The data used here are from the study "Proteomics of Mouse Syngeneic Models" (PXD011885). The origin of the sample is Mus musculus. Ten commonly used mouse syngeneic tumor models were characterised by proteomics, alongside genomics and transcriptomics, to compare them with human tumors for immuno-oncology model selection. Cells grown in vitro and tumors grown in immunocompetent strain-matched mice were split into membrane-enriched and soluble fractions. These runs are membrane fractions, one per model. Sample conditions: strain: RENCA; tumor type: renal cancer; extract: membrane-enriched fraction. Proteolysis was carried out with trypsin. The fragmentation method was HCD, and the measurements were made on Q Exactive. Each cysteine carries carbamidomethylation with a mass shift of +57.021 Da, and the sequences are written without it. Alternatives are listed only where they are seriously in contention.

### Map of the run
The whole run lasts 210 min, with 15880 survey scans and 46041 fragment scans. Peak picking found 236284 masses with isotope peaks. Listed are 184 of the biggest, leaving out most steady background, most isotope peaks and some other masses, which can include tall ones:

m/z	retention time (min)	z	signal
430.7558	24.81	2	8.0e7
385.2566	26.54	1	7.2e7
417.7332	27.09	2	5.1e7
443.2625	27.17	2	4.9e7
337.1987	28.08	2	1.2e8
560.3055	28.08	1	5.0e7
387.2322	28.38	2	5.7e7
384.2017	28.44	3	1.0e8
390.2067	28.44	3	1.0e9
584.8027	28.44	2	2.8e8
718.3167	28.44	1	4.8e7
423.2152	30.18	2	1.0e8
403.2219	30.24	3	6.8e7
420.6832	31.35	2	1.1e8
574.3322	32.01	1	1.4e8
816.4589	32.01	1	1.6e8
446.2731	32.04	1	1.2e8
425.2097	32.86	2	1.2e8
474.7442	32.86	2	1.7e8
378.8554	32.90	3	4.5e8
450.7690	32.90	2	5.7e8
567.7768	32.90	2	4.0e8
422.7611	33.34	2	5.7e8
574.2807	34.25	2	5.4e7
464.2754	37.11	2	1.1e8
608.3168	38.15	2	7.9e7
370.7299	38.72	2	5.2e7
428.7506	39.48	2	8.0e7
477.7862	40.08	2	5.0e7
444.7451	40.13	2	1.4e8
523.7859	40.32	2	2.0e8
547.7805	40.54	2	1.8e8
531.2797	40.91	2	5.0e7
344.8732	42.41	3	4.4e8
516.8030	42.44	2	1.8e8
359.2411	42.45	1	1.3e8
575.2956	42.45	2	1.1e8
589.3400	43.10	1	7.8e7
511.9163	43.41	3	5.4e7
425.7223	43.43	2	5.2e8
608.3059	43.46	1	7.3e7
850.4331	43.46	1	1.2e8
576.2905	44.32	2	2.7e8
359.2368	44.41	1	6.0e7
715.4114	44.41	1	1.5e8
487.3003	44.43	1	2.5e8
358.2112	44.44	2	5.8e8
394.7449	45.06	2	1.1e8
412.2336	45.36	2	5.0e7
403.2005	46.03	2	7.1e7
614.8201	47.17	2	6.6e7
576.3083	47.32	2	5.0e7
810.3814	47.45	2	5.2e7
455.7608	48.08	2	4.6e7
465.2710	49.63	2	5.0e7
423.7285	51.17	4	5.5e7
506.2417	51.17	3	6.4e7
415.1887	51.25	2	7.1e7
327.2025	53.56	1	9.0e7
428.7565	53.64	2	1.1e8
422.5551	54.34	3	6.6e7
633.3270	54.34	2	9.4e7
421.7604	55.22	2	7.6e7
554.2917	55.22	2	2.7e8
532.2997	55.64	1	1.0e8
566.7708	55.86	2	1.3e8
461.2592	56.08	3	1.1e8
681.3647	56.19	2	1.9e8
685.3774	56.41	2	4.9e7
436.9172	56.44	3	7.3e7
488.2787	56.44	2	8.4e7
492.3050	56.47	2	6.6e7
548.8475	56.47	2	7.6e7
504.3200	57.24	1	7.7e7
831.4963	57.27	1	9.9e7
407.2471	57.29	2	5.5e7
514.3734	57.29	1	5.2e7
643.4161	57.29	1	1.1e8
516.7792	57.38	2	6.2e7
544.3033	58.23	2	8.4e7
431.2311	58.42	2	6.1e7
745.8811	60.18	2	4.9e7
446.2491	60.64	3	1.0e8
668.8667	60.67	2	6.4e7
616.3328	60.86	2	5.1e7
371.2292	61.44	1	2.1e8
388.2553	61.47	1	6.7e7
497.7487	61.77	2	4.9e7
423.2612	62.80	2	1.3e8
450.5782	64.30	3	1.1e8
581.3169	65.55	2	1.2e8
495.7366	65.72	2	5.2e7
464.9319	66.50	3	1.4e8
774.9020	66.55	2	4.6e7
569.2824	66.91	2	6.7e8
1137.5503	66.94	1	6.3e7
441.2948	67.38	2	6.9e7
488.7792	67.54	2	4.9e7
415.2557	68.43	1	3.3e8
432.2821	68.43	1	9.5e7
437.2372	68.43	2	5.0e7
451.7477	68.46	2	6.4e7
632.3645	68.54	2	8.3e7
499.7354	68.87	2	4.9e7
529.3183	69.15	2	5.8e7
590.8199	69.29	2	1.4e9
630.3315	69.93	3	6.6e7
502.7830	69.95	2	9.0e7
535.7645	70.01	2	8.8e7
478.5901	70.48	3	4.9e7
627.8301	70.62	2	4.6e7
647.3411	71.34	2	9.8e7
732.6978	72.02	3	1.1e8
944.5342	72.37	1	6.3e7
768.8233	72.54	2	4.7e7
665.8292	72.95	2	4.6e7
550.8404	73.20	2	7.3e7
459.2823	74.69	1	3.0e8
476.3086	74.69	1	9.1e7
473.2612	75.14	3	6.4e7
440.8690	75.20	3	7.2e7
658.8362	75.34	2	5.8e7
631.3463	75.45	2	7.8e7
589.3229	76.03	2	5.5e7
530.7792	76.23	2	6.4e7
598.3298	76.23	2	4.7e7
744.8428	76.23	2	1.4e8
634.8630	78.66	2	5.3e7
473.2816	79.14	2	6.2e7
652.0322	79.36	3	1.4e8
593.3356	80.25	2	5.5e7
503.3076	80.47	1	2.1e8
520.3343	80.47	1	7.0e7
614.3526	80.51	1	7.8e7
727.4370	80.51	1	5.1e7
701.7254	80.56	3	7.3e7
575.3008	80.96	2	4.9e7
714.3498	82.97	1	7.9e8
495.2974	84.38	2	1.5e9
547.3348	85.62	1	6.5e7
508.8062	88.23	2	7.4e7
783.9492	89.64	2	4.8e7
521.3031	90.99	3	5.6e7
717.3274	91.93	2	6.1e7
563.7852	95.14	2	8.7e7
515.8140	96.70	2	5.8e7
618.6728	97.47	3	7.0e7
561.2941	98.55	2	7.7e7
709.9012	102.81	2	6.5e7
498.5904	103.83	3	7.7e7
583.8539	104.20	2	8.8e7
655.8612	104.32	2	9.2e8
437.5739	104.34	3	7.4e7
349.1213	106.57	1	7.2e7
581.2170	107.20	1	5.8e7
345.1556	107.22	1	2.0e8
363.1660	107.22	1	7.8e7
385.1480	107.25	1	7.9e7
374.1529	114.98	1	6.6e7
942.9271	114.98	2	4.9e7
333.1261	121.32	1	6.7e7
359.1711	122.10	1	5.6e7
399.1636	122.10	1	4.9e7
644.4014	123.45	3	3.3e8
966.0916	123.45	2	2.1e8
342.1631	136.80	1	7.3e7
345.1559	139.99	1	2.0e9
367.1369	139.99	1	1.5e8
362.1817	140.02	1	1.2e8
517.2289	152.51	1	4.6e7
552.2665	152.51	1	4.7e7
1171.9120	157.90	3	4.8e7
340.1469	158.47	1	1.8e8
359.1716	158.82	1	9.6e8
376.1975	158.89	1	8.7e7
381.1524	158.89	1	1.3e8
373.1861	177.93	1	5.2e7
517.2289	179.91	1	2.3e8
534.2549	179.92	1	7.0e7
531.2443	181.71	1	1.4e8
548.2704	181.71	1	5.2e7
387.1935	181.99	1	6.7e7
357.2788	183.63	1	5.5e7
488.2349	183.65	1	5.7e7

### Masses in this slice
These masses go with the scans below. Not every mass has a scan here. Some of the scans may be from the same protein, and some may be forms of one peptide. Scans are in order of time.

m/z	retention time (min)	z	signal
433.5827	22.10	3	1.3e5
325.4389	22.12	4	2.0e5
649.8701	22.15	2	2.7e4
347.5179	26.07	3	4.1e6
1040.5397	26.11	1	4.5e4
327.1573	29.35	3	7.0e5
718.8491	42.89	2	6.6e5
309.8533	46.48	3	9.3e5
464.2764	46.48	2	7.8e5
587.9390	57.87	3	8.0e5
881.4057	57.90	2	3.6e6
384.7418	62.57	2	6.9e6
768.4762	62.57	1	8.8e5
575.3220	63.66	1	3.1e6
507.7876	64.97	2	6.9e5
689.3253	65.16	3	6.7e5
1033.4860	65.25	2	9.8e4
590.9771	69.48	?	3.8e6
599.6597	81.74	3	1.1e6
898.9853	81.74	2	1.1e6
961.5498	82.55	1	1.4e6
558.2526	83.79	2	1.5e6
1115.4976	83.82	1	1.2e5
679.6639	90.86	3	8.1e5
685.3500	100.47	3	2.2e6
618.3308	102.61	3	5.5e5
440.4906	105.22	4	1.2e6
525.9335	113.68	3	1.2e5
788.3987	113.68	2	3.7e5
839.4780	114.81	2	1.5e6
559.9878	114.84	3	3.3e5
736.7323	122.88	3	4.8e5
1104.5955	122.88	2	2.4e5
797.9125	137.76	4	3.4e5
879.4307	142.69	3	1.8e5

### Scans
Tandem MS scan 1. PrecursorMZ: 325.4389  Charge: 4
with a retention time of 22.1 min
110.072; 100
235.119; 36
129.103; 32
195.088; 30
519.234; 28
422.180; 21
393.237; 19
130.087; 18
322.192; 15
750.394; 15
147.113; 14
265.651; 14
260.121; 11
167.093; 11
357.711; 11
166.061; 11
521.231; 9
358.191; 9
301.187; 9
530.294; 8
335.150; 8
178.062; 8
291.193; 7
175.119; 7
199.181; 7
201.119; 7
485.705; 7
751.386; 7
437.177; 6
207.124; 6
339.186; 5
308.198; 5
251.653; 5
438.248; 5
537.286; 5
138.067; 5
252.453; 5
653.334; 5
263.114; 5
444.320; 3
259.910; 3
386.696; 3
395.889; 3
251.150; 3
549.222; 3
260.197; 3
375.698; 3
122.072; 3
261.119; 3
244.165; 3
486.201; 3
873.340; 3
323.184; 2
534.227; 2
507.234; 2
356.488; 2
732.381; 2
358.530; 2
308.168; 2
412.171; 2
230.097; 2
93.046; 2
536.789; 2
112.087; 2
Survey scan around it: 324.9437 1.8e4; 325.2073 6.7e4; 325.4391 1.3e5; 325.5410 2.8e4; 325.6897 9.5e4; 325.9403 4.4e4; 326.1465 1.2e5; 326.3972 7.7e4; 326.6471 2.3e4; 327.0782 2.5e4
Interpreted peaks: immonium H 110.072 | y1-H2O 129.103 | y1-NH3 130.087 | y1 147.113 | a2 199.181 | y2 244.165 | y3 301.187 | int(GHK) 323.184 | y9^3 339.186 | y10^3 358.191 | y7^2 375.698 | y11^3 395.889 | y4 438.248 | int(PSQHG) 507.234 | y10^2 536.789 | y6 653.334 | y7-H2O 732.381 | y7 750.394
Best hit: LLGHKPSQHGPK (prob. 0.99)
From: Ubiquitin carboxyl-terminal hydrolase 30 (Usp30, Q3UN04)

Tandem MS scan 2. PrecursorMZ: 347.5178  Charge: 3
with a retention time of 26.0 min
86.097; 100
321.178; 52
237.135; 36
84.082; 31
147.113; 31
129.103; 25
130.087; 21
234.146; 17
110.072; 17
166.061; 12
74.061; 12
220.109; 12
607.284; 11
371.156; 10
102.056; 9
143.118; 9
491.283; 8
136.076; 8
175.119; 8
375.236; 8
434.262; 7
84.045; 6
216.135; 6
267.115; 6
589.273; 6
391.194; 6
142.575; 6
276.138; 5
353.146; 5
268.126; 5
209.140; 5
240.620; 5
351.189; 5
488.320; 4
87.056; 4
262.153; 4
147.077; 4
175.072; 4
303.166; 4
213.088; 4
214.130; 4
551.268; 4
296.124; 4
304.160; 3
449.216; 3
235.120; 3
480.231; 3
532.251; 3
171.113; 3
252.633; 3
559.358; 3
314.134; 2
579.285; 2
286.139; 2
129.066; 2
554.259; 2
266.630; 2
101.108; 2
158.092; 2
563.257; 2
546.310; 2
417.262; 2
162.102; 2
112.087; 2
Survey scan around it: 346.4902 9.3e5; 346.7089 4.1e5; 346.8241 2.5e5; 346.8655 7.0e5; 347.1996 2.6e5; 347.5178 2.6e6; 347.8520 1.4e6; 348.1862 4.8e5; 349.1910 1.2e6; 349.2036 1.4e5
Interpreted peaks: y1^2 74.061 | immonium K-NH3 84.082 | immonium L/I 86.097 | immonium K 101.108 | immonium H 110.072 | y1-H2O 129.103 | y1-NH3 130.087 | int(GI-CO) 143.118 | int(SS-CO) 147.077 | y1 147.113 | int(GI) 171.113 | int(SS) 175.072 | a2 209.140 | int(PD) 213.088 | y2-H2O 216.135 | y2 234.146 | int(HP) 235.120 | b2 237.135 | b5-H2O^2 266.630 | int(PDT-H2O) 296.124 | y3-H2O 303.166 | int(PDT) 314.134 | y3 321.178 | int(PDTG) 371.156 | y4 434.262 | b4 449.216 | y5 491.283 | b5-H2O 532.251 | b6-H2O 589.273 | b6 607.284
Best hit: VHPDTGISSK (prob. 0.99)
From: Histone H2B type 1-C/E/G (H2bc4, Q6ZWY9) (or a close relative)

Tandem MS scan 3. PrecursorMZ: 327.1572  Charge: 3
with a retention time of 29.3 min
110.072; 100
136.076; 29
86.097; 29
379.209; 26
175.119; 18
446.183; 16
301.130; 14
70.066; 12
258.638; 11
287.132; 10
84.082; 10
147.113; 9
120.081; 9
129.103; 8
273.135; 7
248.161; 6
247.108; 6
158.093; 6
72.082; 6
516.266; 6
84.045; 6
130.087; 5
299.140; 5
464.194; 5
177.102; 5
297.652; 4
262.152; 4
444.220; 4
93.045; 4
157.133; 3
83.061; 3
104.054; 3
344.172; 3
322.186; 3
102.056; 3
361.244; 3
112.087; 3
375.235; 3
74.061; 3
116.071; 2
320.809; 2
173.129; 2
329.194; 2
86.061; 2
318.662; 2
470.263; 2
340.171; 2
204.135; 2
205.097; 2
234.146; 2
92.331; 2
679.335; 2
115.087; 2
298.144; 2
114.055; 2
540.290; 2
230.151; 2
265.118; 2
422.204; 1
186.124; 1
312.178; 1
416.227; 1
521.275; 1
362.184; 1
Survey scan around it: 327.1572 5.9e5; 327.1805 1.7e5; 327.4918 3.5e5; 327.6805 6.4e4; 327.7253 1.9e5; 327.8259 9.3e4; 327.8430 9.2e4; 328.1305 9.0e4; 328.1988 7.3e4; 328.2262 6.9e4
Interpreted peaks: immonium H 110.072 | immonium R-NH3 112.087 | immonium F 120.081 | immonium Y 136.076 | y1-NH3 158.093 | y1 175.119 | int(GF-CO) 177.102 | int(GF) 205.097 | y4^2 258.638 | a2 273.135 | b2 301.130 | y2 322.186 | y5^2 340.171 | y3-NH3 362.184 | y3 379.209 | b3-H2O 446.183 | b3 464.194 | y4 516.266 | y5 679.335
Best hit: HYYHGFR (prob. 0.99)
From: Mitochondrial proton/calcium exchanger protein (Letm1, Q9Z2I0)

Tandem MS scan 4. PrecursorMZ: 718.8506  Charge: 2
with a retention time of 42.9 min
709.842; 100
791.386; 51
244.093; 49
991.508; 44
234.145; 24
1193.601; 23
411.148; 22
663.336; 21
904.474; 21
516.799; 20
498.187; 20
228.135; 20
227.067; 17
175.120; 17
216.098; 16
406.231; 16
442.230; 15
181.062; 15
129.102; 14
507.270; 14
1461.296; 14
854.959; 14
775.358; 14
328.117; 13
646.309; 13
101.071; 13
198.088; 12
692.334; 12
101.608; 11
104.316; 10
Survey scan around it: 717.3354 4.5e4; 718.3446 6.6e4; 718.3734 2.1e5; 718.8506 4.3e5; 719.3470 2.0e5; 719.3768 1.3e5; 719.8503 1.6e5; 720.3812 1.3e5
Interpreted peaks: a1 101.071 | y1-H2O 129.102 | a2 216.098 | b2-NH3 227.067 | y2 234.145 | b2 244.093 | b3-NH3 328.117 | y4 406.231 | b6 646.309 | y6 663.336 | precursor-H2O^2 709.842 | y7 791.386 | y8 904.474 | y9 991.508 | y11 1193.601
Best hit: QDTTSIQQEATSK (prob. 0.99)
From: CMP-sialic acid transporter (Slc35a1, Q61420)

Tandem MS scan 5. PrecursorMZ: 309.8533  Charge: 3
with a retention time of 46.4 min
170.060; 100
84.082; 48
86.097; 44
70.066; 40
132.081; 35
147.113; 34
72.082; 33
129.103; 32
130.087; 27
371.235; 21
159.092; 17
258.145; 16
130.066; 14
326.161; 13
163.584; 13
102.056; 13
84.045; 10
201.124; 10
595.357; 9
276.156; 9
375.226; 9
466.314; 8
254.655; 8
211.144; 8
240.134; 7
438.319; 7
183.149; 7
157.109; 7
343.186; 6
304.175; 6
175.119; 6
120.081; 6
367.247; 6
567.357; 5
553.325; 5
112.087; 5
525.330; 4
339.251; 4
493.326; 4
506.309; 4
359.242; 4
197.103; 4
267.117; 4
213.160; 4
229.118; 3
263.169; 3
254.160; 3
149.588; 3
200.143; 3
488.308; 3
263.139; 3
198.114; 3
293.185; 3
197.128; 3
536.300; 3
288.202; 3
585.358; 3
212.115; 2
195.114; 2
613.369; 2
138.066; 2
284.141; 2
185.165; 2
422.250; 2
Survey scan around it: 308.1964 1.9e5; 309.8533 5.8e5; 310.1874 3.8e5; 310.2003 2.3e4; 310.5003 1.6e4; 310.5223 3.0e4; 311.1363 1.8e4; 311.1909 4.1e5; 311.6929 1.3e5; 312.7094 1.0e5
Interpreted peaks: immonium P 70.066 | immonium V 72.082 | immonium E-H2O 84.045 | immonium K-NH3 84.082 | immonium L/I 86.097 | immonium E 102.056 | immonium R-NH3 112.087 | y1-H2O 129.103 | y1-NH3 130.087 | y1 147.113 | immonium W 159.092 | b2-NH3^2 163.584 | int(PL-CO) 183.149 | int(LV-CO) 185.165 | int(VE-CO) 201.124 | int(PL) 211.144 | int(LV) 213.160 | int(VE) 229.118 | int(RP) 254.160 | y2-H2O 258.145 | y2 276.156 | y5^2 293.185 | precursor-NH3^3 304.175 | b2-NH3 326.161 | b2 343.186 | int(RPL) 367.247 | y6^2 371.235 | y3 375.226 | int(RPLV) 466.314 | y4 488.308 | a4 525.330 | b4-NH3 536.300 | b4 553.325 | y5 585.358
Best hit: WRPLVEK (prob. 0.99)
From: Ubiquinol-cytochrome c reductase complex assembly factor 1 (Uqcc1, Q9CWU6)

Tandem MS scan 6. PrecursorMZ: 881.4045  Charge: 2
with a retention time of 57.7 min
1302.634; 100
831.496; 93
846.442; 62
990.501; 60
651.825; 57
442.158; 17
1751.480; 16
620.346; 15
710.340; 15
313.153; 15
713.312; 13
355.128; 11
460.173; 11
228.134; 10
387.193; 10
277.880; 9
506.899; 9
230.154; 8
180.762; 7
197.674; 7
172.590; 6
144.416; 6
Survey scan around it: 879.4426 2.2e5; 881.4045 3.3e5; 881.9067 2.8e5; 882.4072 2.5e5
Interpreted peaks: int(PSQ) 313.153 | b4-H2O 355.128 | b5-H2O 442.158 | b5 460.173 | y5 620.346 | y12^2 651.825 | y7 846.442 | y9 990.501 | y12 1302.634
Best hit: EDAGSPSQGSPETMQLK (prob. 0.90)
From: Y+L amino acid transporter 2 (Slc7a6, Q8BGK6)

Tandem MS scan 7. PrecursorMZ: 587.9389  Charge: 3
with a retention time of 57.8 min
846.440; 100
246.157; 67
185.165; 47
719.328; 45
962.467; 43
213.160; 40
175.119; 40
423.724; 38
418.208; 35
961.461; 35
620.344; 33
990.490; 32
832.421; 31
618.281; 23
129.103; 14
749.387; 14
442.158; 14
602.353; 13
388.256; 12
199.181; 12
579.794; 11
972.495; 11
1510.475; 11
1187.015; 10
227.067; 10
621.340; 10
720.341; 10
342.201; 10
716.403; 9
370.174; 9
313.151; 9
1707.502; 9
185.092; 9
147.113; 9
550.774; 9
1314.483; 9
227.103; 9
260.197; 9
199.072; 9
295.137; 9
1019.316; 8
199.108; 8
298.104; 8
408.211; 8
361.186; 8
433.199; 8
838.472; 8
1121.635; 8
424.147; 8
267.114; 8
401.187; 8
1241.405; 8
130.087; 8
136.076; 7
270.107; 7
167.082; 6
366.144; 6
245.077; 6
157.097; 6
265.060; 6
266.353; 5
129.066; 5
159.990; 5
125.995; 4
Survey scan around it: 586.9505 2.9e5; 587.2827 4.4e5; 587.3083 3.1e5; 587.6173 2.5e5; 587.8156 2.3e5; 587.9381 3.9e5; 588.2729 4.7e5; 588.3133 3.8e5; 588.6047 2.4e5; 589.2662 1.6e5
Same neutral mass as scan 6, in a different charge state and at about the same time. Recurring here: scan 6's y5, y7 and y9.
Interpreted peaks: y1-H2O 129.103 | y1-NH3 130.087 | y1 147.113 | b2-H2O 227.067 | b2 245.077 | y2 260.197 | b3-H2O 298.104 | int(PSQ) 313.151 | int(PSQG) 370.174 | y3 388.256 | y7^2 423.724 | b5-H2O 442.158 | y10-H2O^2 550.774 | y5 620.344 | y6 749.387 | y7 846.440 | y9 990.490
Best hit: EDAGSPSQGSPETMQLK (prob. 0.99)
From: Y+L amino acid transporter 2 (Slc7a6, Q8BGK6)
Another precursor seems to contribute: VLELTAENER (2+, m/z 587.31): y1 175.119 | b2 213.160 | b3 342.201 | y3 418.208 | y5 618.281 | y6 719.328 | y7 832.421 | y8 961.461

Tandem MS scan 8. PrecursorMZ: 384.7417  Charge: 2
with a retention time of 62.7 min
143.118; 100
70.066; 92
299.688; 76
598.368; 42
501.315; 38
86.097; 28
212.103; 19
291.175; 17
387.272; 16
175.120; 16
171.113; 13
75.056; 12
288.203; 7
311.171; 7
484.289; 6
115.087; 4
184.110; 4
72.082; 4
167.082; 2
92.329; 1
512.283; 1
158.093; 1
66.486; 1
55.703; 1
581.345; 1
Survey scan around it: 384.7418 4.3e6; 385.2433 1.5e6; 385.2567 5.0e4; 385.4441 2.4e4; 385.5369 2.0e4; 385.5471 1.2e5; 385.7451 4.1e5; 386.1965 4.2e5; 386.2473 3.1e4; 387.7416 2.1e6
Interpreted peaks: immonium P 70.066 | immonium V 72.082 | immonium L/I 86.097 | a2 143.118 | y1-NH3 158.093 | b2 171.113 | y1 175.120 | int(PN-CO) 184.110 | int(PN) 212.103 | y2 288.203 | y5-NH3^2 291.175 | y5^2 299.688 | int(PNV) 311.171 | y3 387.272 | y4-NH3 484.289 | y4 501.315 | y5-NH3 581.345 | y5 598.368
Best hit: GIPNVLR (prob. 0.99)
From: Cytochrome b-c1 complex subunit 8 (Uqcrq, Q9CQ69)

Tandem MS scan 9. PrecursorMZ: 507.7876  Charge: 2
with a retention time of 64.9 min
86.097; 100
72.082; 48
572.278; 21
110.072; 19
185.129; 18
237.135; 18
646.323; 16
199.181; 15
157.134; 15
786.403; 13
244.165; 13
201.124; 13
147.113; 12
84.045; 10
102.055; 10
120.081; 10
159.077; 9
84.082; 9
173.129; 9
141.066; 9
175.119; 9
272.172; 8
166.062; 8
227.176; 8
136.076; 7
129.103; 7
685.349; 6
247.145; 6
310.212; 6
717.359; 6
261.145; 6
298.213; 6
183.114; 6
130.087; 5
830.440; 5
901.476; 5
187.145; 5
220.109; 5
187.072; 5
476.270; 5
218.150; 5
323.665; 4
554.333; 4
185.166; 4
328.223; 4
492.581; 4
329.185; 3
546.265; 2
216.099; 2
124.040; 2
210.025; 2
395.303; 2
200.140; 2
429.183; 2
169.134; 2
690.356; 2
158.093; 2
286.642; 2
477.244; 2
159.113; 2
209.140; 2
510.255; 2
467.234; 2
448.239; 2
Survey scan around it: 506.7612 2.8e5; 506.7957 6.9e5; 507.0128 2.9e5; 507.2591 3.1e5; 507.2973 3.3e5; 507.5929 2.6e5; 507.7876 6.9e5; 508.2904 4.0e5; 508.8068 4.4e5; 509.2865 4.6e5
Interpreted peaks: immonium K-NH3 84.082 | immonium L/I 86.097 | y1-H2O 129.103 | y1-NH3 130.087 | y1 147.113 | a2 157.134 | b2 185.129 | y2 244.165 | b3 298.213 | y6 717.359 | y7 830.440 | y8 901.476
Best hit: LAIDTWAPK (prob. 0.99)
From: Vomeronasal 2, receptor 85 (Vmn2r85, G3UW56)

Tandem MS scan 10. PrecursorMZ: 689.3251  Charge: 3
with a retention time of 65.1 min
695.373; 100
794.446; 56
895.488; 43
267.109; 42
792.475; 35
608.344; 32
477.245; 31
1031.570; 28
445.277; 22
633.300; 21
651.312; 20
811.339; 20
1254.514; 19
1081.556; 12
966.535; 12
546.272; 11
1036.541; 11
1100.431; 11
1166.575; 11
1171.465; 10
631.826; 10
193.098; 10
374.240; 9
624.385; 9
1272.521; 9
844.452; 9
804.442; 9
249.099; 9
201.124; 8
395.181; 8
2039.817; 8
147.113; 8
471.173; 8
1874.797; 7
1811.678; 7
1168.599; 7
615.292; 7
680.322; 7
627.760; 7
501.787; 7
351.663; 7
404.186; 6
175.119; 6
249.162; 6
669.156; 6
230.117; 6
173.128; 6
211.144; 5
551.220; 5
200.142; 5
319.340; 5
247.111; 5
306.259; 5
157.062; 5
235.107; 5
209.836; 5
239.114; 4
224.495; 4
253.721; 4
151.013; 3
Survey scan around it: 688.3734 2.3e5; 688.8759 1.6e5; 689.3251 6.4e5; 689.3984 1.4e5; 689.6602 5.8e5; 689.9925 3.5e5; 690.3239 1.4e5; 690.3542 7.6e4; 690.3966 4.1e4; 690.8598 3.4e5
Interpreted peaks: y1 147.113 | int(LS-CO) 173.128 | int(LS) 201.124 | int(PL) 211.144 | int(YA) 235.107 | a2 239.114 | b2-H2O 249.099 | b2 267.109 | y3 374.240 | y4 445.277 | b4 477.245 | b5-H2O 546.272 | y5 608.344 | b12-H2O^2 627.760 | b6-H2O 633.300 | b6 651.312 | y6 695.373 | y7 794.446 | b7 811.339 | y8 895.488 | y9 966.535 | y10 1081.556 | b10 1100.431 | y11 1168.599 | b11 1171.465 | b12-H2O 1254.514 | b12 1272.521
Best hit: HEPLSSCSSDATVSYANLK (prob. 0.99)
From: Discoidin domain-containing receptor 2 (Ddr2, Q62371)

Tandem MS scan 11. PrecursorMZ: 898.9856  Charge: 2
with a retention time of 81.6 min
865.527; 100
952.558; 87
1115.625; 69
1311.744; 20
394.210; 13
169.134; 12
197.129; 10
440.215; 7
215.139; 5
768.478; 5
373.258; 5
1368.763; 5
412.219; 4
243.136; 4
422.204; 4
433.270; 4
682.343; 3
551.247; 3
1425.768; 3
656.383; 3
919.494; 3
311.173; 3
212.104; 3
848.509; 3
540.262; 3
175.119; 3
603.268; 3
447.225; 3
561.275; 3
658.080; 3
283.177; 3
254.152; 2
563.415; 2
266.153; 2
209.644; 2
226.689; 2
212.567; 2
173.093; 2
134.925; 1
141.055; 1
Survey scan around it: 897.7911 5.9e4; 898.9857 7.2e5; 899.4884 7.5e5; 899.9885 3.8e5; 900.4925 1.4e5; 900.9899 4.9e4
Interpreted peaks: int(PV-CO) 169.134 | y1 175.119 | int(PV) 197.129 | int(GGP) 212.104 | a2 215.139 | b2 243.136 | int(GPV) 254.152 | int(PPA) 266.153 | int(GGPV) 311.173 | y3 373.258 | int(PPAQ) 394.210 | y8^2 433.270 | int(PVYS) 447.225 | y12^2 656.383 | b7 682.343 | y7 768.478 | y8-NH3 848.509 | y8 865.527 | y9 952.558 | y10 1115.625 | y12 1311.744 | y13 1368.763 | y14 1425.768
Best hit: LEEGGPVYSPPAQVVVR (prob. 0.99)
From: Mitochondrial proton/calcium exchanger protein (Letm1, Q9Z2I0)

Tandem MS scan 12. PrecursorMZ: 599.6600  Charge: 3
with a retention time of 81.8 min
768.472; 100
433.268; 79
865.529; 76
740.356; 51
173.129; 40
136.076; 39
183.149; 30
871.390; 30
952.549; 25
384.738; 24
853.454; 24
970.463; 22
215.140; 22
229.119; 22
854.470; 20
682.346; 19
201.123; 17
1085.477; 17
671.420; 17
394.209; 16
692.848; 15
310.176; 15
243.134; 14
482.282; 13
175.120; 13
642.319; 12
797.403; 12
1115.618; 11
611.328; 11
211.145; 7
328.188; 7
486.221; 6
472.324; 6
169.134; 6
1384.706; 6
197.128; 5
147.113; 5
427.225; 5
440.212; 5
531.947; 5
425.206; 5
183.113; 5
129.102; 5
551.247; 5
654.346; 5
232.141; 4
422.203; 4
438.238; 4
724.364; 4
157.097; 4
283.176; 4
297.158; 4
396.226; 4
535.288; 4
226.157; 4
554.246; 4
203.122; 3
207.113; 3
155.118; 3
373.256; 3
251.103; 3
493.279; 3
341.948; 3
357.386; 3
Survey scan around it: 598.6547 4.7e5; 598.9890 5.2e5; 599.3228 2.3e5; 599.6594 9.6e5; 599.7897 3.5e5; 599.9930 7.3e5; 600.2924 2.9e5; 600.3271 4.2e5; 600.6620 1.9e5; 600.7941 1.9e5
Same neutral mass as scan 11, in a different charge state and at about the same time. Recurring here: that scan's b7, y1, y3, y7, y8, y8^2, y9 and y10.
Interpreted peaks: immonium Y 136.076 | int(PV-CO) 169.134 | y1 175.120 | int(PV) 197.128 | a2 215.140 | b2 243.134 | int(YS) 251.103 | int(PAQ) 297.158 | y3 373.256 | y7^2 384.738 | int(PPAQ) 394.209 | int(PAQV) 396.226 | y8^2 433.268 | y4 472.324 | b5 486.221 | int(PPAQV) 493.279 | a7 654.346 | y6 671.420 | b7 682.346 | y7 768.472 | y8 865.529 | y9 952.549 | y10 1115.618
Best hit: LEEGGPVYSPPAQVVVR (prob. 0.99)
From: Mitochondrial proton/calcium exchanger protein (Letm1, Q9Z2I0)

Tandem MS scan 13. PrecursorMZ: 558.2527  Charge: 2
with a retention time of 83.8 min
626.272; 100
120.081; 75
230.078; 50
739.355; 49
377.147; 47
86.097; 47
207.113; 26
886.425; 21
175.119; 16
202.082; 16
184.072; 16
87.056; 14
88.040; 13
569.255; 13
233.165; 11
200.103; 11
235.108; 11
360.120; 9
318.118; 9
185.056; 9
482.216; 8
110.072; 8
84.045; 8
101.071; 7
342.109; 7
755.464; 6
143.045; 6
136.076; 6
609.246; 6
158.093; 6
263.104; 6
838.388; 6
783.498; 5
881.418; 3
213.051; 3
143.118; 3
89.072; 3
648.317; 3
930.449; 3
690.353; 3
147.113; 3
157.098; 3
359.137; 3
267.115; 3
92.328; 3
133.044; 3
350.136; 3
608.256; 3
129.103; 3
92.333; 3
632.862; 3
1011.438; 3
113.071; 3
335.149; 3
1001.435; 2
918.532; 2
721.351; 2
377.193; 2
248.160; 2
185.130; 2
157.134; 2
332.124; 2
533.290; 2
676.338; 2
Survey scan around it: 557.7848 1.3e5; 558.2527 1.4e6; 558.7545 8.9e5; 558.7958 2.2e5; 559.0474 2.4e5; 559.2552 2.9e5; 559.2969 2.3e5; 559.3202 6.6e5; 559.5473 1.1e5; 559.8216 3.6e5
Interpreted peaks: immonium L/I 86.097 | a1 87.056 | immonium D 88.040 | immonium F 120.081 | immonium C(cam) 133.044 | y1-NH3 158.093 | y1 175.119 | a2 202.082 | int(SF-CO) 207.113 | b2-NH3 213.051 | b2 230.078 | int(SF) 235.108 | int(DF) 263.104 | y2 335.149 | b3-H2O 359.137 | b3-NH3 360.120 | b3 377.147 | y3 482.216 | y4 569.255 | y5-H2O 608.256 | y5-NH3 609.246 | y5 626.272 | y6-H2O 721.351 | y6 739.355 | y7 886.425
Best hit: NDFLGSFCR (prob. 0.99)
From: Sphingomyelin phosphodiesterase 4 (Smpd4, Q6ZPR5)

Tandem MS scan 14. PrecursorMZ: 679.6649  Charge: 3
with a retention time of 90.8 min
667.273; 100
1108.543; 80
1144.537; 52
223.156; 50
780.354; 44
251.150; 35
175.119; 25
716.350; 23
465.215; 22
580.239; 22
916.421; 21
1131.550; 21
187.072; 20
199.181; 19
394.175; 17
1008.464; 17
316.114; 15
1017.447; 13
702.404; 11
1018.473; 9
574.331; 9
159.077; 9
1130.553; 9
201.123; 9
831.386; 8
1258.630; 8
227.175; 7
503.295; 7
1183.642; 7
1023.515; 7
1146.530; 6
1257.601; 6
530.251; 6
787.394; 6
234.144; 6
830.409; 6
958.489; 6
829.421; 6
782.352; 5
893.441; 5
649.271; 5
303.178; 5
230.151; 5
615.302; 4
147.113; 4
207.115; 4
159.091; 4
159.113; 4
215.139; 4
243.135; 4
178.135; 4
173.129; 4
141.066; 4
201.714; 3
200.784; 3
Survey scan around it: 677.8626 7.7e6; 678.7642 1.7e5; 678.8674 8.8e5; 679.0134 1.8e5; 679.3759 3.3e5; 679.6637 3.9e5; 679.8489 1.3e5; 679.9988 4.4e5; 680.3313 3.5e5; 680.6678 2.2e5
Interpreted peaks: y1 147.113 | a2 159.077 | int(LS-CO) 173.129 | b2 187.072 | int(IL-CO) 199.181 | int(LS) 201.123 | int(IT) 215.139 | int(IL) 227.175 | int(TK) 230.151 | y2 234.144 | int(EI) 243.135 | b3 316.114 | y3 394.175 | y4 465.215 | b5 530.251 | y5 580.239 | y6-H2O 649.271 | y6 667.273 | y7 780.354 | b7 787.394 | y8 893.441 | b8 916.421 | y9 1008.464 | b10 1144.537
Best hit: GEEITKEEIDILSDACSK (prob. 0.99)
From: Mitochondrial proton/calcium exchanger protein (Letm1, Q9Z2I0)

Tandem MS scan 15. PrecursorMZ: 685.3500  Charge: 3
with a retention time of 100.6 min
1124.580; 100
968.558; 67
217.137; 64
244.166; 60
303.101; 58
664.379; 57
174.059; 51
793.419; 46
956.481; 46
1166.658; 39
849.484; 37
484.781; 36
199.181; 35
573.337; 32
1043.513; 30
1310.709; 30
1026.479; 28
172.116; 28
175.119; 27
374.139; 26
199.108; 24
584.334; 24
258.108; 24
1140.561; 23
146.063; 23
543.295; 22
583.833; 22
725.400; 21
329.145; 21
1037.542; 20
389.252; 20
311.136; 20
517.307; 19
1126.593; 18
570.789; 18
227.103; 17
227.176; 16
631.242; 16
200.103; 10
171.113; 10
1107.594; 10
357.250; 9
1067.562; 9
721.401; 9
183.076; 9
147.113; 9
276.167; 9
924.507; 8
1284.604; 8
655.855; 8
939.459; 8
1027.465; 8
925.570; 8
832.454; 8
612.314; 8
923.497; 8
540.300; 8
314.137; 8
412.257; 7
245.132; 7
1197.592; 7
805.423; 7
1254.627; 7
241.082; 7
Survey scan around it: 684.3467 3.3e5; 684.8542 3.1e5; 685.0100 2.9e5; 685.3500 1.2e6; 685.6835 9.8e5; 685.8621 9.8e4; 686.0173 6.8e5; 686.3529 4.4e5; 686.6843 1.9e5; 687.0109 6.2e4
Interpreted peaks: a1 146.063 | y1 147.113 | b1 174.059 | y2 244.166 | b2 303.101 | int(EAQ-H2O) 311.136 | int(EAQ) 329.145 | y3 357.250 | b3 374.139 | y8^2 484.781 | y10^2 583.833 | y10^2 13C 584.334 | int(PTYHL) 612.314 | b5 631.242 | y12^2 655.855 | int(PTYHLL) 725.400 | y8 968.558 | y10 1166.658 | y12 1310.709
Best hit: [Acetyl]-MEAQELGSPTPTYHLLPK (prob. 0.99)
From: Y+L amino acid transporter 2 (Slc7a6, Q8BGK6)
Another precursor seems to contribute: LIANMPESGPSYEFQLTR (3+, m/z 685.01): y1 175.119 | b2 227.176 | y2 276.167 | y3 389.252 | b4 412.257 | y4 517.307 | b5 543.295 | y5 664.379 | y6 793.419 | y7 956.481 | y8 1043.513 | y10 1197.592

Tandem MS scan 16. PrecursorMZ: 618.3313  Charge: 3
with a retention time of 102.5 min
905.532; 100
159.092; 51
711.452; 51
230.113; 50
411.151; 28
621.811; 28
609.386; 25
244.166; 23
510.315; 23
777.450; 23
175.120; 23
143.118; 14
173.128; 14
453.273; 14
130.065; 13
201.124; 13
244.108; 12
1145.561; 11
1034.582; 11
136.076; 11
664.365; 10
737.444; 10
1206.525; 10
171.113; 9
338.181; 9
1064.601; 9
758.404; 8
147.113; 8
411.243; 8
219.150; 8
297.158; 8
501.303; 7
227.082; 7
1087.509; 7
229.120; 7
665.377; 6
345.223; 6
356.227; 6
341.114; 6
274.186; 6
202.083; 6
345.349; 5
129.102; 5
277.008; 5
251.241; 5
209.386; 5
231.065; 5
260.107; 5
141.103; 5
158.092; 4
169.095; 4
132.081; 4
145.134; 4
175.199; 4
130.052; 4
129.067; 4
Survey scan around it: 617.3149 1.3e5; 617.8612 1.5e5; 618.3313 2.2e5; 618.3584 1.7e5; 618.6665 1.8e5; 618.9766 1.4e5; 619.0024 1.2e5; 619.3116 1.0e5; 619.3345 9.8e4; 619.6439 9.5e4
Interpreted peaks: y1-NH3 158.092 | immonium W 159.092 | y1 175.120 | b2 244.108 | y2 274.186 | int(PAQ) 297.158 | y3 411.243 | y8^2 453.273 | y4 510.315 | y5 609.386 | y6 737.444 | y8 905.532 | y9 1034.582
Best hit: WGFVESLEPAQVVHVR (prob. 0.99)
From: Large ribosomal subunit protein mL45 (Mrpl45, Q9D0Q7)
Another precursor seems to contribute: GLSSLLYGSIPK (2+, m/z 617.86): y1 147.113 | b2 171.113 | y2 244.166 | y5 501.303 | y6 664.365 | y7 777.450 | y10 1064.601

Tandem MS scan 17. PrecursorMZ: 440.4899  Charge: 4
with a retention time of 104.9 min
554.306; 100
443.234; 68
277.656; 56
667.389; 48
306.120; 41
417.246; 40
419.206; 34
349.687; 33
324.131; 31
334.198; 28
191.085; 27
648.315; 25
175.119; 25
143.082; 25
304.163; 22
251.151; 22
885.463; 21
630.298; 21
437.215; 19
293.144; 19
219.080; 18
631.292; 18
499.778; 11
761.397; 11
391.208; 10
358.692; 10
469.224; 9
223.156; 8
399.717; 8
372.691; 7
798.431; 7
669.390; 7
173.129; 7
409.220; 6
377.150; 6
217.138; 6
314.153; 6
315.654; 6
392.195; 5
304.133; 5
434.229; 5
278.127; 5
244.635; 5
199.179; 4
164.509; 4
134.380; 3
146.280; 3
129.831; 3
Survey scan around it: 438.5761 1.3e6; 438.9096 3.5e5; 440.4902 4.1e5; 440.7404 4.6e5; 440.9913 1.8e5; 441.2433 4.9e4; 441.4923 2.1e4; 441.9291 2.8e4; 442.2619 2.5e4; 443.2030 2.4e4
Interpreted peaks: y1 175.119 | int(SM-CO) 191.085 | int(SM) 219.080 | int(HL-CO) 223.156 | int(HL) 251.151 | y4^2 277.656 | y2 304.163 | b3-H2O 306.120 | b6-H2O^2 315.654 | b3 324.131 | y5^2 334.198 | b7-NH3^2 372.691 | y6-NH3^2 391.208 | y6^2 399.717 | a4 409.220 | y3 417.246 | b4-H2O 419.206 | y7-H2O^2 434.229 | b4 437.215 | y7^2 443.234 | int(SMIH) 469.224 | y8^2 499.778 | y4 554.306 | b6-H2O 630.298 | b6 648.315 | y5 667.389 | b7 761.397 | y6 798.431 | y7 885.463
Best hit: EGHLPNLLSMIHIER (prob. 0.99)
From: Y+L amino acid transporter 2 (Slc7a6, Q8BGK6)

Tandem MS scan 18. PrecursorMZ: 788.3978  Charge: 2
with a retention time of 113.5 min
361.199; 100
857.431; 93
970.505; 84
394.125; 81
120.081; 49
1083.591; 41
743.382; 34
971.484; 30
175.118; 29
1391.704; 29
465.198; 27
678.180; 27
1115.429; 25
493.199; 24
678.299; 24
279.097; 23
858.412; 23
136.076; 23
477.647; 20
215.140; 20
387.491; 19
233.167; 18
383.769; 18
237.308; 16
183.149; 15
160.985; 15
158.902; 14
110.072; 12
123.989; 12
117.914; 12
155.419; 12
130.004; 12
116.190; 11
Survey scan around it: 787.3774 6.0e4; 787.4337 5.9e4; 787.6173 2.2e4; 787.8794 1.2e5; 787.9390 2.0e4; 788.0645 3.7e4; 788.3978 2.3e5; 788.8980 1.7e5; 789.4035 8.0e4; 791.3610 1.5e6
Interpreted peaks: immonium Y 136.076 | y1 175.118 | b2 279.097 | y2 361.199 | b3 394.125 | a4 465.198 | b4 493.199 | y6 743.382 | y7 857.431 | y8 970.505 | y9 1083.591
Best hit: YDDVLINGLPDWR (prob. 0.99)
From: DnaJ homolog subfamily C member 1 (Dnajc1, Q61712)

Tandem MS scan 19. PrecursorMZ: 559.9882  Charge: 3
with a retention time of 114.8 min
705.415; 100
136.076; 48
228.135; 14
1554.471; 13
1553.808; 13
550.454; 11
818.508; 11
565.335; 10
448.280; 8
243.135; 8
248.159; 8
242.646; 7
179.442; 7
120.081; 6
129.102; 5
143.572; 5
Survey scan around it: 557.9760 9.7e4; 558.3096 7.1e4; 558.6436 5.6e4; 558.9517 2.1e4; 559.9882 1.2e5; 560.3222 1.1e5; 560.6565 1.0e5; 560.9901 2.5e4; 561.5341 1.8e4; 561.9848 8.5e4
Interpreted peaks: y1-H2O 129.102 | immonium Y 136.076 | int(IN) 228.135 | b2 243.135 | y2 248.159 | y4 448.280 | b5-H2O 565.335 | y7 705.415 | y8 818.508
Best hit: ELINLNYIGTVSLTK (prob. 0.90)
From: Dehydrogenase/reductase SDR family member 7 (Dhrs7, Q9CXR1)

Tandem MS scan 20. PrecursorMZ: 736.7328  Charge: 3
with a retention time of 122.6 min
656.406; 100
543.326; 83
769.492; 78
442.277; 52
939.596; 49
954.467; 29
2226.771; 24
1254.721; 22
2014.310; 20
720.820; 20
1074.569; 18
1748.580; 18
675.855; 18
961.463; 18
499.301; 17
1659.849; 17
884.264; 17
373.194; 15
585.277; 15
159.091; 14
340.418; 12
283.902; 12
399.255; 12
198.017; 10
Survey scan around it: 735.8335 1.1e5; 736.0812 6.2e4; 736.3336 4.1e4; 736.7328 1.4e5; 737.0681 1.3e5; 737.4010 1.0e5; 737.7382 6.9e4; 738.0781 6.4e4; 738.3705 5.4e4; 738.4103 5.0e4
Interpreted peaks: y4 442.277 | y5 543.326 | y6 656.406 | y7 769.492 | y9 939.596 | b8 954.467 | y12 1254.721
Best hit: QQLPDCIVGEEGLILTPLGR (prob. 0.90)
From: Sphingomyelin phosphodiesterase 4 (Smpd4, Q6ZPR5)

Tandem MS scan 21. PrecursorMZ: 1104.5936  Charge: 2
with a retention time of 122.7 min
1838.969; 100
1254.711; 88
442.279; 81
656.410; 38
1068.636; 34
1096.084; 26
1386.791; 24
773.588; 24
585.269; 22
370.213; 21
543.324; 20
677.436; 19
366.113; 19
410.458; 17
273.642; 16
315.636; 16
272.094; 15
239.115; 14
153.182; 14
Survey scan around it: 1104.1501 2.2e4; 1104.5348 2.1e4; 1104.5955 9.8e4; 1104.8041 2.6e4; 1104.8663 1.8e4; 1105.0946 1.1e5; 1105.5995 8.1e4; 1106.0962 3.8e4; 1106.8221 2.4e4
Same neutral mass as scan 20, in a different charge state and at about the same time. Recurring here: that scan's y4, y5, y6 and y12.
Interpreted peaks: b2-H2O 239.115 | b3 370.213 | y4 442.279 | y5 543.324 | int(PDCIV) 585.269 | y6 656.410 | y10 1068.636 | precursor-NH3^2 1096.084 | y12 1254.711 | y17 1838.969
Best hit: QQLPDCIVGEEGLILTPLGR (prob. 0.90)
From: Sphingomyelin phosphodiesterase 4 (Smpd4, Q6ZPR5)

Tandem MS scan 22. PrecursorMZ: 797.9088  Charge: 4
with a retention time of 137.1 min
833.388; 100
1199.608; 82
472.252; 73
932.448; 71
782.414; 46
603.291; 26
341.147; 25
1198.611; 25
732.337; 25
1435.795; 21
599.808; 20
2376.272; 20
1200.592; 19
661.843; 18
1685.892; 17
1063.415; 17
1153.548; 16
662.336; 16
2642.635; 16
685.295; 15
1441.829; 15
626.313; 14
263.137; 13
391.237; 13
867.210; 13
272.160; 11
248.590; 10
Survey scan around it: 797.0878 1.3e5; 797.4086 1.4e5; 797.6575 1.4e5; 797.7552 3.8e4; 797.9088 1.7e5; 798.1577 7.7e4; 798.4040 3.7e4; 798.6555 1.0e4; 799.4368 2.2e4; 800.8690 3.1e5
Interpreted peaks: no assignments
Best hit: none found

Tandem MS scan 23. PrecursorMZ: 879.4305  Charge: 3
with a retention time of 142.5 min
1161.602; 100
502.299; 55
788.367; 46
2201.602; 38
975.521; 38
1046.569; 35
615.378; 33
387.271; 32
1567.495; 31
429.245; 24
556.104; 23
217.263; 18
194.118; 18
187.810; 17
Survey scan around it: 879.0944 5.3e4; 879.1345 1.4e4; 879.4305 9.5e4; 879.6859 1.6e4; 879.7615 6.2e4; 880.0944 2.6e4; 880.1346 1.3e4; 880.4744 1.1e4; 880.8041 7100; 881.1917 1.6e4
Interpreted peaks: y3 387.271 | y4 502.299 | y5 615.378 | b7 788.367 | y8 975.521 | y9 1046.569 | y10 1161.602
Best hit: ALSCQEVTEDEVLDASCLLDVLR picked at isotope +1 (prob. 0.90)
From: Ubiquitin carboxyl-terminal hydrolase 30 (Usp30, Q3UN04)

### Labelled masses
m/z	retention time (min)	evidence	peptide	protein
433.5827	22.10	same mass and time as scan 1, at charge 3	LLGHKPSQHGPK	Usp30
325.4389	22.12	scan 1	LLGHKPSQHGPK	Usp30
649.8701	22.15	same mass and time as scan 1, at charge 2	LLGHKPSQHGPK	Usp30
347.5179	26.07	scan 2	VHPDTGISSK	H2bc4 (or a close relative)
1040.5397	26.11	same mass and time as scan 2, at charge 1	VHPDTGISSK	H2bc4 (or a close relative)
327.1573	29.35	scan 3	HYYHGFR	Letm1
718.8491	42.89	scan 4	QDTTSIQQEATSK	Slc35a1
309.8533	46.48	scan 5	WRPLVEK	Uqcc1
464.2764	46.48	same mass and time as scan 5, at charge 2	WRPLVEK	Uqcc1
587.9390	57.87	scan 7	EDAGSPSQGSPETMQLK	Slc7a6
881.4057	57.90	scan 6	EDAGSPSQGSPETMQLK	Slc7a6
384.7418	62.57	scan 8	GIPNVLR	Uqcrq
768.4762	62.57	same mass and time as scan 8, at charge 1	GIPNVLR	Uqcrq
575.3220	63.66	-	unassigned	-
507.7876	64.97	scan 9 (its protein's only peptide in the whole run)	LAIDTWAPK	Vmn2r85 (rests on one peptide)
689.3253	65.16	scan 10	HEPLSSCSSDATVSYANLK	Ddr2
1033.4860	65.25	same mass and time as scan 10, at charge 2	HEPLSSCSSDATVSYANLK	Ddr2
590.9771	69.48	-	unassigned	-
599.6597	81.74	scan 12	LEEGGPVYSPPAQVVVR	Letm1
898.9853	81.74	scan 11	LEEGGPVYSPPAQVVVR	Letm1
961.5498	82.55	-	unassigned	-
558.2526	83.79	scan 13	NDFLGSFCR	Smpd4
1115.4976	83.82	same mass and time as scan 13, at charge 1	NDFLGSFCR	Smpd4
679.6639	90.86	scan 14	GEEITKEEIDILSDACSK	Letm1
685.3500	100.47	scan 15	[Acetyl]-MEAQELGSPTPTYHLLPK	Slc7a6
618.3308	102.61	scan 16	WGFVESLEPAQVVHVR	Mrpl45
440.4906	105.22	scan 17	EGHLPNLLSMIHIER	Slc7a6
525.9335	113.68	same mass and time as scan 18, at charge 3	YDDVLINGLPDWR	Dnajc1
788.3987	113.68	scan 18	YDDVLINGLPDWR	Dnajc1
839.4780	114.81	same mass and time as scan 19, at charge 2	ELINLNYIGTVSLTK	Dhrs7
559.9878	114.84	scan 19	ELINLNYIGTVSLTK	Dhrs7
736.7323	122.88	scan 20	QQLPDCIVGEEGLILTPLGR	Smpd4
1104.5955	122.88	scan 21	QQLPDCIVGEEGLILTPLGR	Smpd4
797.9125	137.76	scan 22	unassigned	-
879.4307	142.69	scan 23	ALSCQEVTEDEVLDASCLLDVLR picked at isotope +1	Usp30

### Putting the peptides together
- Scans 1 and 23: 2 peptides of Ubiquitin carboxyl-terminal hydrolase 30 (Usp30, Q3UN04). These scans cover residues 126-148 and 358-369 of its 517 residues.
- Scans 3, 11, 12 and 14: 3 peptides of Mitochondrial proton/calcium exchanger protein (Letm1, Q9Z2I0). These scans cover residues 133-149, 162-168 and 536-553 of its 738 residues.
- Scans 6, 7, 15 and 17: 3 peptides of Y+L amino acid transporter 2 (Slc7a6, Q8BGK6). These scans cover residues 1-18, 26-42 and 349-363 of its 515 residues.
- Scans 13, 20 and 21: 2 peptides of Sphingomyelin phosphodiesterase 4 (Smpd4, Q6ZPR5). These scans cover residues 650-669 and 726-734 of its 823 residues.